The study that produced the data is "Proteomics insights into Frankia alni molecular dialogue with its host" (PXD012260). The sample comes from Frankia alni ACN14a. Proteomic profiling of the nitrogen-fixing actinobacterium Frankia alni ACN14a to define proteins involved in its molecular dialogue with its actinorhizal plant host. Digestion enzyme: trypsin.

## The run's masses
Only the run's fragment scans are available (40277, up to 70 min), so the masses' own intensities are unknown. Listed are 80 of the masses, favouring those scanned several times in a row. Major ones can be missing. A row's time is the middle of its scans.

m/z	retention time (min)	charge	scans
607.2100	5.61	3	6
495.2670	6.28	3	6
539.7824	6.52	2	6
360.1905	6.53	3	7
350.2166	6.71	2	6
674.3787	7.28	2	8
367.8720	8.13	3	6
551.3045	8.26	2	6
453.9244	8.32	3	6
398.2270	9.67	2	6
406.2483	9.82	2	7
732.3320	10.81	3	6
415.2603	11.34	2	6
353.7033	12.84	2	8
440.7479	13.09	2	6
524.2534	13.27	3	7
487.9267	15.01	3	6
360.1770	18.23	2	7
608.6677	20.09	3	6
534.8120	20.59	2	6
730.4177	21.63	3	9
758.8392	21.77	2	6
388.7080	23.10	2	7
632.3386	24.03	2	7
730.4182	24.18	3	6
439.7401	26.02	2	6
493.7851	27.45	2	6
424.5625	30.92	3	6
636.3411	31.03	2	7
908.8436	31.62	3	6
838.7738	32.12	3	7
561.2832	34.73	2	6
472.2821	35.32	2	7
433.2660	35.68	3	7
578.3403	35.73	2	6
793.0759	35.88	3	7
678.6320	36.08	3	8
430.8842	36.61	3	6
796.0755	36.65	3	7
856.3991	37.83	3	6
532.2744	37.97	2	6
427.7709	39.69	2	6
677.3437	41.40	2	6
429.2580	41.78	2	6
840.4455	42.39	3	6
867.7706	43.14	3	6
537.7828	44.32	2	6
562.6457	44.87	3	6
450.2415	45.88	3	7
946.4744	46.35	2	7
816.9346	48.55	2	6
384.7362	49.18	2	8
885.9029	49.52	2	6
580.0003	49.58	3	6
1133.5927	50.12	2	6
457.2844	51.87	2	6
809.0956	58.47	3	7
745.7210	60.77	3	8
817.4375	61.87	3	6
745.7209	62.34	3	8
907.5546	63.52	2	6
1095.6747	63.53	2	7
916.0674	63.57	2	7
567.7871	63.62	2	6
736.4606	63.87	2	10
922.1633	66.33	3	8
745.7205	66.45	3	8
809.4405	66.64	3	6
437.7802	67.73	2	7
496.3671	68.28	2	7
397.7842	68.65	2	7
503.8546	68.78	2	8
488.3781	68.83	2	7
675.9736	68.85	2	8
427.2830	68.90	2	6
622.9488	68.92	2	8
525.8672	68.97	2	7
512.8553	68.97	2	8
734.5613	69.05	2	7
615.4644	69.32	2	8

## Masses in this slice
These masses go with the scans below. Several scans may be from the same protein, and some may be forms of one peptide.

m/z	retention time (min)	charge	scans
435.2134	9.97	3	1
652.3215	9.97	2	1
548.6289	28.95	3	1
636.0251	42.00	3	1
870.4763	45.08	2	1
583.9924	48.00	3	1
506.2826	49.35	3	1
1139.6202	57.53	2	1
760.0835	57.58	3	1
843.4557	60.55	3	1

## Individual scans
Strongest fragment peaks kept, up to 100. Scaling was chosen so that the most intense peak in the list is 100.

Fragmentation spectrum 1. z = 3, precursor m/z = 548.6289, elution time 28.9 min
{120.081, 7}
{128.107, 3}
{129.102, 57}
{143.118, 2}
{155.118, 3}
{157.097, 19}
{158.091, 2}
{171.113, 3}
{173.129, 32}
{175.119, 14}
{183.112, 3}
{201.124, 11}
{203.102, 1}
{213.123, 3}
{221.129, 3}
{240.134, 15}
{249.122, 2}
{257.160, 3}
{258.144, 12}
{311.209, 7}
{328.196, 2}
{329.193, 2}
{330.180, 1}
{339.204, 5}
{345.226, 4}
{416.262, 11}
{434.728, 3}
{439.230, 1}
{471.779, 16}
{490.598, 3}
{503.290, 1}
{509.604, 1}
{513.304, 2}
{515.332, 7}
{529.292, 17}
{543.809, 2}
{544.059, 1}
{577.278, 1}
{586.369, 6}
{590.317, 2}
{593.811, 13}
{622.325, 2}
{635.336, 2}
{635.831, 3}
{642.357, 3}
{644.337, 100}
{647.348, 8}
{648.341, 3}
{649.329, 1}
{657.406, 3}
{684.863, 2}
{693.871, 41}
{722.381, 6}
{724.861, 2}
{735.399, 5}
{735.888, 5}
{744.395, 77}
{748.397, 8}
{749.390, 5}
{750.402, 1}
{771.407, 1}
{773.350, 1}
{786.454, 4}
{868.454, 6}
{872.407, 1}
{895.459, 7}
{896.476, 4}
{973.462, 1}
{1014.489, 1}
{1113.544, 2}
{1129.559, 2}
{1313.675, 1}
Assigned peaks:
y1 +R: 175.12
y3 +AV: 345.23
y4 +A: 416.26
y5 +V: 515.33
y6 +A: 586.37
y7 +A: 657.41
y8 +E: 786.45
y9 2+ +R: 471.78
y10 2+ +D: 529.29
y11 2+ +E: 593.81
y12 2+ +T: 644.34
y13 2+ +V: 693.87
y14 2+ +T: 744.40
b2 +GV: 157.10
b3 +T: 258.14
b11: 1129.56
y1-NH3: 158.09
y2-NH3: 257.16
y3-NH3: 328.20
y12-H2O 2+: 635.34
y13-H2O 2+: 684.86
y14-NH3 2+: 735.89
b3-H2O: 240.13
b4-H2O: 339.20
a2: 129.10
int(AV-CO): 143.12
int(AV): 171.11
int(VT-CO): 173.13
int(VT-H2O): 183.11
int(VT): 201.12
Putative peptide: GVTVTEDREAAVAAVR, 99%

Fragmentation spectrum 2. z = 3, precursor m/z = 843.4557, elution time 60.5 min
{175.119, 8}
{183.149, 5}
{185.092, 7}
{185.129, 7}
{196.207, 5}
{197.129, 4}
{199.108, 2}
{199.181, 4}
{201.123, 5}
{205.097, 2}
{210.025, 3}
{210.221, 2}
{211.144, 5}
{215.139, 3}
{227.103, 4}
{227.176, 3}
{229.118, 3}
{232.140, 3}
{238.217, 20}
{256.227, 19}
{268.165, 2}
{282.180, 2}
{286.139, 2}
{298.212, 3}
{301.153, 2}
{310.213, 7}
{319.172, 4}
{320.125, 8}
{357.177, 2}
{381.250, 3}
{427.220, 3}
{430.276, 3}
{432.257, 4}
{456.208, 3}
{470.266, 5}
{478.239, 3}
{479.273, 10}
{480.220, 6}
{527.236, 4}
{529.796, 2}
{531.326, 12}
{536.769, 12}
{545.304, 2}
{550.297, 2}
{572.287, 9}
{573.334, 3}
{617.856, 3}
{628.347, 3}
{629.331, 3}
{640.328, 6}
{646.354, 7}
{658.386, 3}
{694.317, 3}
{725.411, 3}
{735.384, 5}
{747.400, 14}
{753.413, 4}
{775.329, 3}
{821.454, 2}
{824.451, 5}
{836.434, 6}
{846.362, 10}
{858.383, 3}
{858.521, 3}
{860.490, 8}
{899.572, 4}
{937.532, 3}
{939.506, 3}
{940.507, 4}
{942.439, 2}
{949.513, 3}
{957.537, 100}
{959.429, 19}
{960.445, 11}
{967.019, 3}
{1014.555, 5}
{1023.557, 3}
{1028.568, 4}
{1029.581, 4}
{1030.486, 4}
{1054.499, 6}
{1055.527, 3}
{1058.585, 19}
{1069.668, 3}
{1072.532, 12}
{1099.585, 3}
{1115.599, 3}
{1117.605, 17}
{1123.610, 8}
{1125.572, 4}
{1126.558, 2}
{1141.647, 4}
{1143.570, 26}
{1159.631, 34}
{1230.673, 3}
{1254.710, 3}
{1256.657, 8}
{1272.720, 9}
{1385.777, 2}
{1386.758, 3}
Assigned peaks:
y1 +R: 175.12
y2 +G: 232.14
y3 +S: 319.17
y4 +L: 432.26
y5 +V: 531.33
y6 +D: 646.35
y7 +T: 747.40
y8 +L: 860.49
y9 +P: 957.54
y9 2+: 479.27
y10 +T: 1058.59
y10 2+: 529.80
y11 +T: 1159.63
y12 +L: 1272.72
b2 +FG: 205.10
b3 +D: 320.13
b7: 775.33
b8 +A: 846.36
b10 +IL: 1072.53
b11 +A: 1143.57
b12 +L: 1256.66
y6-H2O: 628.35
y6-NH3: 629.33
y9-NH3: 940.51
y9-H2O 2+: 470.27
y12-H2O: 1254.71
int(PL-CO): 183.15
int(AI): 185.13
int(LT-H2O): 197.13
int(TP): 199.11
int(IL-CO): 199.18
int(LS): 201.12
int(PL): 211.14
int(LT): 215.14
int(PE): 227.10
int(IL): 227.18
int(AIL): 298.21
int(TQA): 301.15
int(PLTD): 427.22
int(PETQ): 456.21
int(PETQAI): 640.33
Putative peptide: FGDPETQAILALLTTPLTDVLSGR, 99%
Apparently also in the isolation window: DALDELEQILDAALR/2 at m/z 842.94, with y4 430.28, y5 545.30, y6 658.39, y9 1028.57

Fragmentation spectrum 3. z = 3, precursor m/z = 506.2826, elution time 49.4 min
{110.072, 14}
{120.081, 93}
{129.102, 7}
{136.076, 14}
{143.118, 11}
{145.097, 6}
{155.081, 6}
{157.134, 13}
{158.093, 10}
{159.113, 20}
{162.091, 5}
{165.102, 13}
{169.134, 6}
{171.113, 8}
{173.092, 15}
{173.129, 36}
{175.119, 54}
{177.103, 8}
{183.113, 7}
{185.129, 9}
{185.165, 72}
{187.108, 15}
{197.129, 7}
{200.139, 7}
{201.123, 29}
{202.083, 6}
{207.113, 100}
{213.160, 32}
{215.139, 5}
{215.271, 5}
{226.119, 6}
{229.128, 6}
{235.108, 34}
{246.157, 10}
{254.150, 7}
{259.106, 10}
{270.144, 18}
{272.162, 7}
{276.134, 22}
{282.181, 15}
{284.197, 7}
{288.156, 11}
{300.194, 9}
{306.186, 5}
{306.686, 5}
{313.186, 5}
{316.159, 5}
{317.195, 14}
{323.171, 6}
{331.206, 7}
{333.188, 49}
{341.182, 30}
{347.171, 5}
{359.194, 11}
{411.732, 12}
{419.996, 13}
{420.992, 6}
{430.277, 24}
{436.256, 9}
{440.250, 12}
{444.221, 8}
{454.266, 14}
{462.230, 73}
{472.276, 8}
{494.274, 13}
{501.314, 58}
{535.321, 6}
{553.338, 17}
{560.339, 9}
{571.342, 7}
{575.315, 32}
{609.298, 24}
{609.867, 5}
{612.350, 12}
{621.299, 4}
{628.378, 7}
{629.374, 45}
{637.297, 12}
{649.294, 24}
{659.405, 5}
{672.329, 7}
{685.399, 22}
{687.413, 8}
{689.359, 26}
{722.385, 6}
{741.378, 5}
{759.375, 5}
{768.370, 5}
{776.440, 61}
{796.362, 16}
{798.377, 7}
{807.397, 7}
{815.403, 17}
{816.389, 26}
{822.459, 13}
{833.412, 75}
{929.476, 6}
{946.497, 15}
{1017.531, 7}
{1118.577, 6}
Assigned peaks:
y1 +R: 175.12
y2 +A: 246.16
y3 +S: 333.19
y4 +E: 462.23
y5 +L: 575.32
y6 +N: 689.36
y8 +GS: 833.41
y9 +I: 946.50
y10 +A: 1017.53
y11 +T: 1118.58
b2 +VL: 213.16
b3 +S: 300.19
b6 +VTA: 571.34
y1-NH3: 158.09
y2-NH3: 229.13
y3-NH3: 316.16
y4-H2O: 444.22
y6-NH3: 672.33
y8-H2O: 815.40
y8-NH3: 816.39
y9-NH3: 929.48
b3-H2O: 282.18
b6-H2O: 553.34
a2: 185.17
int(VTA-H2O): 254.15
int(GSN): 259.11
int(SVT-H2O): 270.14
int(VTA): 272.16
int(SVT): 288.16
int(SVTA): 359.19
Putative peptide: VLSVTAIGSNLESAR, 99%
Apparently also in the isolation window: RFESEFLDYVGR/3 at m/z 506.58, with y3 331.21, y4 494.27, y5 609.30, b5 649.29, y6 722.39, b6 796.36

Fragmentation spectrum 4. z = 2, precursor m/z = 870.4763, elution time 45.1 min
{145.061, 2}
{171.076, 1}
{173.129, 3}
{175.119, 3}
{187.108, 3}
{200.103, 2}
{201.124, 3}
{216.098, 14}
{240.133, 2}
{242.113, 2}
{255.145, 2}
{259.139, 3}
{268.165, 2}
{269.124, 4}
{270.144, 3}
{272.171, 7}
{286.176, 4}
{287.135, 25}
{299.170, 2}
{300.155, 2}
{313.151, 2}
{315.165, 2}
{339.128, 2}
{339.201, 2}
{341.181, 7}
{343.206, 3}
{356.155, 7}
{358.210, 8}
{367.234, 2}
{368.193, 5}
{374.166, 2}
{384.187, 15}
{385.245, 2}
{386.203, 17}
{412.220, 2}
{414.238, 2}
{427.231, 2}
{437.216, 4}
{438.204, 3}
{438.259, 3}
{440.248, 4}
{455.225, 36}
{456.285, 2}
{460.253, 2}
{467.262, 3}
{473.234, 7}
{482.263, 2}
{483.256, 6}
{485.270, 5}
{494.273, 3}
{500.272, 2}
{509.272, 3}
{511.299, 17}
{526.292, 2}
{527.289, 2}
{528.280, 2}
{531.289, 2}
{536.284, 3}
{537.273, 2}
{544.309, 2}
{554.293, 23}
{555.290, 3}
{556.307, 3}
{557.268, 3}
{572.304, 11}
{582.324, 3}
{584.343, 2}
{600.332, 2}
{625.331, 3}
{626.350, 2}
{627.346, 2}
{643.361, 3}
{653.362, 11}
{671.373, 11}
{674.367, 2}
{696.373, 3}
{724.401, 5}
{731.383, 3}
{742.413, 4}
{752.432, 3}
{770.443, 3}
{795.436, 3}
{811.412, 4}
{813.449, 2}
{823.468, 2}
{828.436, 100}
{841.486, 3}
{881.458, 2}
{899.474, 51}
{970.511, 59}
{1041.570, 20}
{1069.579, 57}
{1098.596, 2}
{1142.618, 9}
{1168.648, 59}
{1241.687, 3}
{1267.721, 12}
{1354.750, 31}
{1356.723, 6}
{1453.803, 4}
Assigned peaks:
y1 +R: 175.12
y2 +P: 272.17
y3 +A: 343.21
y5 +PA: 511.30
y6 +Y: 674.37
y7 +G: 731.38
y8 +P: 828.44
y9 +A: 899.47
y10 +A: 970.51
y11 +V: 1069.58
y12 +V: 1168.65
y13 +V: 1267.72
y14 +S: 1354.75
b2 +SG: 145.06
b3 +A: 216.10
b4 +A: 287.14
b5 +V: 386.20
b6 +S: 473.23
b7 +V: 572.30
b8 +V: 671.37
b9 +V: 770.44
b10 +A: 841.49
y2-NH3: 255.15
y5-NH3: 494.27
y8-NH3: 811.41
b4-H2O: 269.12
b5-H2O: 368.19
b6-H2O: 455.23
b7-H2O: 554.29
b8-H2O: 653.36
b9-H2O: 752.43
b10-H2O: 823.47
a4: 259.14
a5: 358.21
a7: 544.31
int(VS): 187.11
int(GAA): 200.10
int(AAP): 240.13
int(VSV-H2O): 268.17
int(VSV): 286.18
int(GAAV): 299.17
int(VAAP): 339.20
Putative peptide: SGAAVSVVVAAPGYPAAPR, 99%
Apparently also in the isolation window: TVALDVTPTAAAVAPTSR/2 at m/z 870.98, with b2 201.12, b4 385.25, y4 460.25, b5 500.27, y5 531.29, y11 1041.57, y12 1142.62, y13 1241.69

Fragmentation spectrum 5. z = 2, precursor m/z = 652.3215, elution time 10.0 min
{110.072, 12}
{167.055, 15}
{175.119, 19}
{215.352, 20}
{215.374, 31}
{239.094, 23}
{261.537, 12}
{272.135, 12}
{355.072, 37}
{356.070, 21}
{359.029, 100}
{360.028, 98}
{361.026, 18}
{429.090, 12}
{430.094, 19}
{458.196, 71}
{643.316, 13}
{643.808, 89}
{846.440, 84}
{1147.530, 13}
Assigned peaks:
y1 +R: 175.12
y9: 846.44
y12 +DAD: 1147.53
b2 +RD: 272.14
b4 +AD: 458.20
prec-H2O 2+: 643.32
prec-NH3 2+: 643.81
Putative peptide: RDADGQVVSSGGR, 90%

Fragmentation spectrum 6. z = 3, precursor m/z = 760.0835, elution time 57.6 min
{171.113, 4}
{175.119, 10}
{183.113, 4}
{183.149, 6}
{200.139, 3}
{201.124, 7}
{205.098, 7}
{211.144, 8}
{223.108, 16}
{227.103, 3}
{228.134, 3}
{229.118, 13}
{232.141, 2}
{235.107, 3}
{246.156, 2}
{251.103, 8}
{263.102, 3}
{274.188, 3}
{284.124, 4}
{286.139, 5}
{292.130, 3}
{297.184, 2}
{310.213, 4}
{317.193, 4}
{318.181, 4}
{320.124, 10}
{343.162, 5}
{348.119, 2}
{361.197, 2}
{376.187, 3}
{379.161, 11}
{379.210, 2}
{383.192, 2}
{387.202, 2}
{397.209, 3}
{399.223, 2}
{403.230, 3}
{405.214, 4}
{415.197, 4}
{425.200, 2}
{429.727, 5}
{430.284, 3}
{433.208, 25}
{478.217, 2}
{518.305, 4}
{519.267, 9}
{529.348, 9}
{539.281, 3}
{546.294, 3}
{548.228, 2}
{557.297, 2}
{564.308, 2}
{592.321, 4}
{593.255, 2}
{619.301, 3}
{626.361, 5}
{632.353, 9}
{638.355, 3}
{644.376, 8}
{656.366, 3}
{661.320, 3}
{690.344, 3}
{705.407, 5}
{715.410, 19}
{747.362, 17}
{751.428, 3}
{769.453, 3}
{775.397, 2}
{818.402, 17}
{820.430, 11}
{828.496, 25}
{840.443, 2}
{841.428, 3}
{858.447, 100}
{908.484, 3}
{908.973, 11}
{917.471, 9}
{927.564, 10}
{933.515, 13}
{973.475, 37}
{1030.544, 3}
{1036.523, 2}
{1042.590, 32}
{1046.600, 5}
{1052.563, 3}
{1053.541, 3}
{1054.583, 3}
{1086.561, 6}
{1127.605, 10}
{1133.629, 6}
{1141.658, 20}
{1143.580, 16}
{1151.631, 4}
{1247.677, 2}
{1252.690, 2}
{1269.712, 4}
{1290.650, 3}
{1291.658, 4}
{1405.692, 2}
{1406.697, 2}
Assigned peaks:
y1 +R: 175.12
y2 +V: 274.19
y3 +E: 403.23
y5 +TD: 619.30
y6 +A: 690.34
y7 +G: 747.36
y8 +A: 818.40
y9 +V: 917.47
y10 +L: 1030.54
y11 +P: 1127.61
y11 2+: 564.31
b3 +VGA: 228.13
b4 +D: 343.16
b6 +LT: 557.30
b7 +V: 656.37
b8 +I: 769.45
b11 +GPE: 1052.56
b12 +V: 1151.63
b6-H2O: 539.28
b7-H2O: 638.36
b8-H2O: 751.43
b12-H2O: 1133.63
a3: 200.14
Putative peptide: VGADLTVIGPEVPLVAGATDEVR, 99%
Apparently also in the isolation window: LDFGIDPELGTWR/2 at m/z 759.88, with b2 229.12, y2 361.20, b3 376.19, b4 433.21, y4 519.27, b5 546.29, y5 632.35, b6 661.32, y7 858.45, y8 973.48, y9 1086.56, y10 1143.58, y11 1290.65

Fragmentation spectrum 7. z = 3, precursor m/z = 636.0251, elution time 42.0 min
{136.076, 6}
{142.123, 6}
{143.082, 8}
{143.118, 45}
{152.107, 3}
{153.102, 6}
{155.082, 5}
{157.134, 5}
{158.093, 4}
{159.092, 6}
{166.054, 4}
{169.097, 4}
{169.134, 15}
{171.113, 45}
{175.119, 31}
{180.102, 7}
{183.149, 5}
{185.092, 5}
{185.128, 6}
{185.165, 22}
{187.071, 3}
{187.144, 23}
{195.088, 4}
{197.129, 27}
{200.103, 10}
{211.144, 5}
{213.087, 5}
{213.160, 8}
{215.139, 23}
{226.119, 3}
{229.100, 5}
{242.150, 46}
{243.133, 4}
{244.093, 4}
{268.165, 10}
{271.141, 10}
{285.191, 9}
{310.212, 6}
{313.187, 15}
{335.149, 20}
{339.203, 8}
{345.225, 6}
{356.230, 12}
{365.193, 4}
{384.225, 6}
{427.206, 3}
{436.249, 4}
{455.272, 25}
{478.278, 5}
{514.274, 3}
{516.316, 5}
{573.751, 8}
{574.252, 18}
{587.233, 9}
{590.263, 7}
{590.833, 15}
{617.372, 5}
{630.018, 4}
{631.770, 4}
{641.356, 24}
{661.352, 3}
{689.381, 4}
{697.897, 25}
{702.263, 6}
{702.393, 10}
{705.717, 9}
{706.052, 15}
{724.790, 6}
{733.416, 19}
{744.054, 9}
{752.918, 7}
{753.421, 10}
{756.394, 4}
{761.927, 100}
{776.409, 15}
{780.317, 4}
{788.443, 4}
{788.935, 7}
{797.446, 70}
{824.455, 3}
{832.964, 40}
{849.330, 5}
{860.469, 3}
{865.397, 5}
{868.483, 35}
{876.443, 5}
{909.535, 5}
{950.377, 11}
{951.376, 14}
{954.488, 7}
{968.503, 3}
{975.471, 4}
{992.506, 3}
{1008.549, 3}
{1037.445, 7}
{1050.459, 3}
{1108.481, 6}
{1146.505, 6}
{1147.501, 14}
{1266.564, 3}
Assigned peaks:
y1 +R: 175.12
y8: 909.54
y8 2+: 455.27
y11 2+ +GVD: 590.83
y12 2+ +T: 641.36
y13 2+ +L: 697.90
y14 2+ +A: 733.42
y15 2+ +G: 761.93
y16 2+ +A: 797.45
y17 2+ +A: 832.96
y18 2+ +A: 868.48
b2 +GL: 171.11
b3 +A: 242.15
b4 +A: 313.19
b5 +A: 384.23
y1-NH3: 158.09
y13-NH3 2+: 689.38
y15-H2O 2+: 752.92
y16-NH3 2+: 788.94
y17-NH3 2+: 824.46
b2-H2O: 153.10
a2: 143.12
a4: 285.19
a5: 356.23
prec-H2O 3+: 630.02
int(AA): 143.08
int(LA-CO): 157.13
int(LA): 185.13
int(VL-CO): 185.17
int(AAG): 200.10
int(VL): 213.16
int(AAAG): 271.14
y15-H2O 2+ iso1: 753.42
Putative peptide: GLAAAGALTGVDVLHAGTRR, 99%
Apparently also in the isolation window: LTLEGEDPVTFDHDC[Carbamidomethyl]R/3 at m/z 635.29, with b2 215.14, y2 335.15, y4 587.23, y5 702.26, y6 849.33, y7 950.38, y9 1146.51

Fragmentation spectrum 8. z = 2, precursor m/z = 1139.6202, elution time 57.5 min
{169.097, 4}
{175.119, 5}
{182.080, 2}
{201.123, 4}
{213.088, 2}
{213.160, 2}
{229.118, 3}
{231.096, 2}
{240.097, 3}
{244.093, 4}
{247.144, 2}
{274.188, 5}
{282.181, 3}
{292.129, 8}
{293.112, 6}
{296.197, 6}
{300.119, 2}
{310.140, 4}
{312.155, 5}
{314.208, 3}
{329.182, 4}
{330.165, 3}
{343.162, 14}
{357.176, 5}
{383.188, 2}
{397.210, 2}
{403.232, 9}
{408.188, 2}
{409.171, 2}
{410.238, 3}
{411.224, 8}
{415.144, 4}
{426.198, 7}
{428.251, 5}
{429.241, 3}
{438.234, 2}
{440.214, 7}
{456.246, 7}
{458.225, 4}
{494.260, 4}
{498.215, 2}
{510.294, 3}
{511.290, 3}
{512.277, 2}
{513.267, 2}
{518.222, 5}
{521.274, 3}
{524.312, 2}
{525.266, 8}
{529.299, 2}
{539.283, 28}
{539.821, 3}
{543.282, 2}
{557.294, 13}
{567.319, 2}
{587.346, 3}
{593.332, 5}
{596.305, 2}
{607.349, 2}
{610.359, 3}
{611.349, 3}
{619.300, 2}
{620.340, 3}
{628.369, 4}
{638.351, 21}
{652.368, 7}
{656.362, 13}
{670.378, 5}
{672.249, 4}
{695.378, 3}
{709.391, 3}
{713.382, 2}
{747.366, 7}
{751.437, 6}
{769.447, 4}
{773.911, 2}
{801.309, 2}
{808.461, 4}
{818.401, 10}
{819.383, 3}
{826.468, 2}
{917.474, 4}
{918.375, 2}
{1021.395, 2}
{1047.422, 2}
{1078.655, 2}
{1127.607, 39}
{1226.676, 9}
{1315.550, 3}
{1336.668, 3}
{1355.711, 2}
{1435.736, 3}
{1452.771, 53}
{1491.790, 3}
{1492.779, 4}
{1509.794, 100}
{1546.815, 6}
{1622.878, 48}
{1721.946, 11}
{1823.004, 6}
Same neutral mass as scan 6, at another charge and at about the same time. Shared peaks include scan 6's y1, y2, y3, y5, y7, y8, y9 and y11.
Assigned peaks:
y1 +R: 175.12
y2 +V: 274.19
y3 +E: 403.23
y5 +TD: 619.30
y7 +GA: 747.37
y8 +A: 818.40
y9 +V: 917.47
y11 +PL: 1127.61
y12 +V: 1226.68
y13 +E: 1355.71
y14 +P: 1452.77
y15 +G: 1509.79
y16 +I: 1622.88
y17 +V: 1721.95
y18 +T: 1823.00
b4: 343.16
b5 +L: 456.25
b6 +T: 557.29
b7 +V: 656.36
b8 +I: 769.45
b9 +G: 826.47
y14-NH3: 1435.74
y15-H2O: 1491.79
y15-NH3: 1492.78
b5-H2O: 438.23
b6-H2O: 539.28
b7-H2O: 638.35
b8-H2O: 751.44
b9-H2O: 808.46
a5: 428.25
a6: 529.30
a7: 628.37
int(TV): 201.12
int(VI): 213.16
int(DL): 229.12
int(GAD): 244.09
int(LTV-H2O): 296.20
int(DLT-H2O): 312.16
int(LTV): 314.21
int(DLT): 330.17
int(GADL): 357.18
int(IGPE): 397.21
Putative peptide: VGADLTVIGPEVPLVAGATDEVR, 99%

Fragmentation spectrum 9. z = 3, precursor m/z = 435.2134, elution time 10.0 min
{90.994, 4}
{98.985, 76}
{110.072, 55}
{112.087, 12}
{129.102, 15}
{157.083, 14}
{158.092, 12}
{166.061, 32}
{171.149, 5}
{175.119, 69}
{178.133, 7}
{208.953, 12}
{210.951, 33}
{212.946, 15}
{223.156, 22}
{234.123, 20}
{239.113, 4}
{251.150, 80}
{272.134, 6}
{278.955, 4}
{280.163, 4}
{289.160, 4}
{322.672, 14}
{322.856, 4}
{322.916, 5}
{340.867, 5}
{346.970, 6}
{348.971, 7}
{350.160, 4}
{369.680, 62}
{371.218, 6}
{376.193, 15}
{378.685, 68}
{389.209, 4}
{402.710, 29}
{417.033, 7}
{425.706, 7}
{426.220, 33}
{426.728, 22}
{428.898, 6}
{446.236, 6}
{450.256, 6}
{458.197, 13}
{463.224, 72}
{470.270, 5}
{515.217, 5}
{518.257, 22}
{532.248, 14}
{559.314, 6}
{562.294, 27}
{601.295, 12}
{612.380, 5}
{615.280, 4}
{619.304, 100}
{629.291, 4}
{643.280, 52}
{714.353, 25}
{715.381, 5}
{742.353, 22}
The same neutral mass as scan 5, in a different charge state and at about the same time. Recurring here: that scan's b2, b4 and y1.
Assigned peaks:
y1 +R: 175.12
y3 +GG: 289.16
y4 +S: 376.19
y5 +S: 463.22
y6 +V: 562.29
b2 +RD: 272.13
b4 +AD: 458.20
b5 +G: 515.22
b6 +Q: 643.28
b7 +V: 742.35
y1-NH3: 158.09
y7-NH3 2+: 322.67
a6: 615.28
a7: 714.35
R-NH3 immonium: 112.09
Putative peptide: RDADGQVVSSGGR, 90%

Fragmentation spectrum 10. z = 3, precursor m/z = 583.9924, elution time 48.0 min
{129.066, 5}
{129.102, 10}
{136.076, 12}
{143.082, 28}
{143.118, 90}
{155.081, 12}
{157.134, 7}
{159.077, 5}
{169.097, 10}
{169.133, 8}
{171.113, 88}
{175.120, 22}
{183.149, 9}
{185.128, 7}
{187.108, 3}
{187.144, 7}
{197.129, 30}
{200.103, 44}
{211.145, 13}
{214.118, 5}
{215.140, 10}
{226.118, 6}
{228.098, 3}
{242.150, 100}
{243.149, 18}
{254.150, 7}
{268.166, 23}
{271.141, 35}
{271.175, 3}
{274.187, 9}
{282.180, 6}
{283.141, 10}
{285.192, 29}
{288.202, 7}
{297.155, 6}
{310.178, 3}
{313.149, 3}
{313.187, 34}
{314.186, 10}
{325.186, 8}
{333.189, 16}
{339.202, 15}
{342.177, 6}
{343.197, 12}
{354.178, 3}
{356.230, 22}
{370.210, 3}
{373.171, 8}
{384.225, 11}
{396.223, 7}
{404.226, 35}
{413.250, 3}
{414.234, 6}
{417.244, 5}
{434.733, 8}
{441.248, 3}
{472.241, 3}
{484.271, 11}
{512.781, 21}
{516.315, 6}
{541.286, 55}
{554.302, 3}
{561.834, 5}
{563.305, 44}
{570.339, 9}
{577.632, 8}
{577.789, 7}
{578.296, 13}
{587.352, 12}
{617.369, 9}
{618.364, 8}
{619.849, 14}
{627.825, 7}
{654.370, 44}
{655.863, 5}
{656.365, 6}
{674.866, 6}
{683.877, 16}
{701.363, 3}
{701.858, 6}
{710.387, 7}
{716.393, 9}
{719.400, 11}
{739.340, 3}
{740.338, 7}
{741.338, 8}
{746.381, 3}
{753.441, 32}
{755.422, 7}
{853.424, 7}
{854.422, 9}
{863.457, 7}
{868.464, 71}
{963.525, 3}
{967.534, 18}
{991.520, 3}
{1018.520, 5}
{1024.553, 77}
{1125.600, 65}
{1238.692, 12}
Compared with scan 7, the neutral mass is about 156.10 Da lighter. The peaks in common include that scan's b2, b3, b4, b5 and y1. Shifted by that mass, divided by the ion's charge: that scan's y8 to 753.44 (y7 here), y11 2+ to 512.78 (y10 2+ here), y12 2+ to 563.31 (y11 2+ here), y13 2+ to 619.85 (y12 2+ here), y15 2+ to 683.88 (y14 2+ here).
Assigned peaks:
y1 +R: 175.12
y3 +GT: 333.19
y4 +A: 404.23
y5 +H: 541.29
y6 +L: 654.37
y7 +V: 753.44
y8 +D: 868.46
y8 2+: 434.73
y9 +V: 967.53
y9 2+: 484.27
y10 +G: 1024.55
y10 2+: 512.78
y11 +T: 1125.60
y11 2+: 563.31
y12 +L: 1238.69
y12 2+: 619.85
y14 2+ +GA: 683.88
y15 2+ +A: 719.40
b2 +GL: 171.11
b3 +A: 242.15
b4 +A: 313.19
b5 +A: 384.23
b6 +G: 441.25
y11-H2O 2+: 554.30
y14-H2O 2+: 674.87
y15-H2O 2+: 710.39
a2: 143.12
a4: 285.19
a5: 356.23
a6: 413.25
int(AG): 129.07
int(AA): 143.08
int(LA-CO): 157.13
int(TG): 159.08
int(LA): 185.13
int(LT-CO): 187.14
int(LT-H2O): 197.13
int(AAG): 200.10
int(AAA): 214.12
int(LT): 215.14
int(AAAG): 271.14
int(GALT): 343.20
int(TGVD): 373.17
Putative peptide: GLAAAGALTGVDVLHAGTR, 99%

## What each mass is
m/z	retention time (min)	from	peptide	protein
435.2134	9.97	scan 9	RDADGQVVSSGGR	purD
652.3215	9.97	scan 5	RDADGQVVSSGGR	purD
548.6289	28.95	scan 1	GVTVTEDREAAVAAVR	purD
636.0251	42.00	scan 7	GLAAAGALTGVDVLHAGTRR	purD
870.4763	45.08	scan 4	SGAAVSVVVAAPGYPAAPR	purD
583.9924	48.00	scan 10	GLAAAGALTGVDVLHAGTR	purD
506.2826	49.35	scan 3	VLSVTAIGSNLESAR	purD
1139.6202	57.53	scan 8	VGADLTVIGPEVPLVAGATDEVR	purD
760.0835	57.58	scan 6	VGADLTVIGPEVPLVAGATDEVR	purD
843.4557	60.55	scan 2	FGDPETQAILALLTTPLTDVLSGR	purD

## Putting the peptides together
- Scans 1, 2, 3, 4, 5, 6, 7, 8, 9 and 10: 8 peptides of Phosphoribosylamine--glycine ligase (purD, Q0RBA0). These scans cover residues 61-83, 152-167, 284-307, 314-332 and 339-385 of its 436 residues.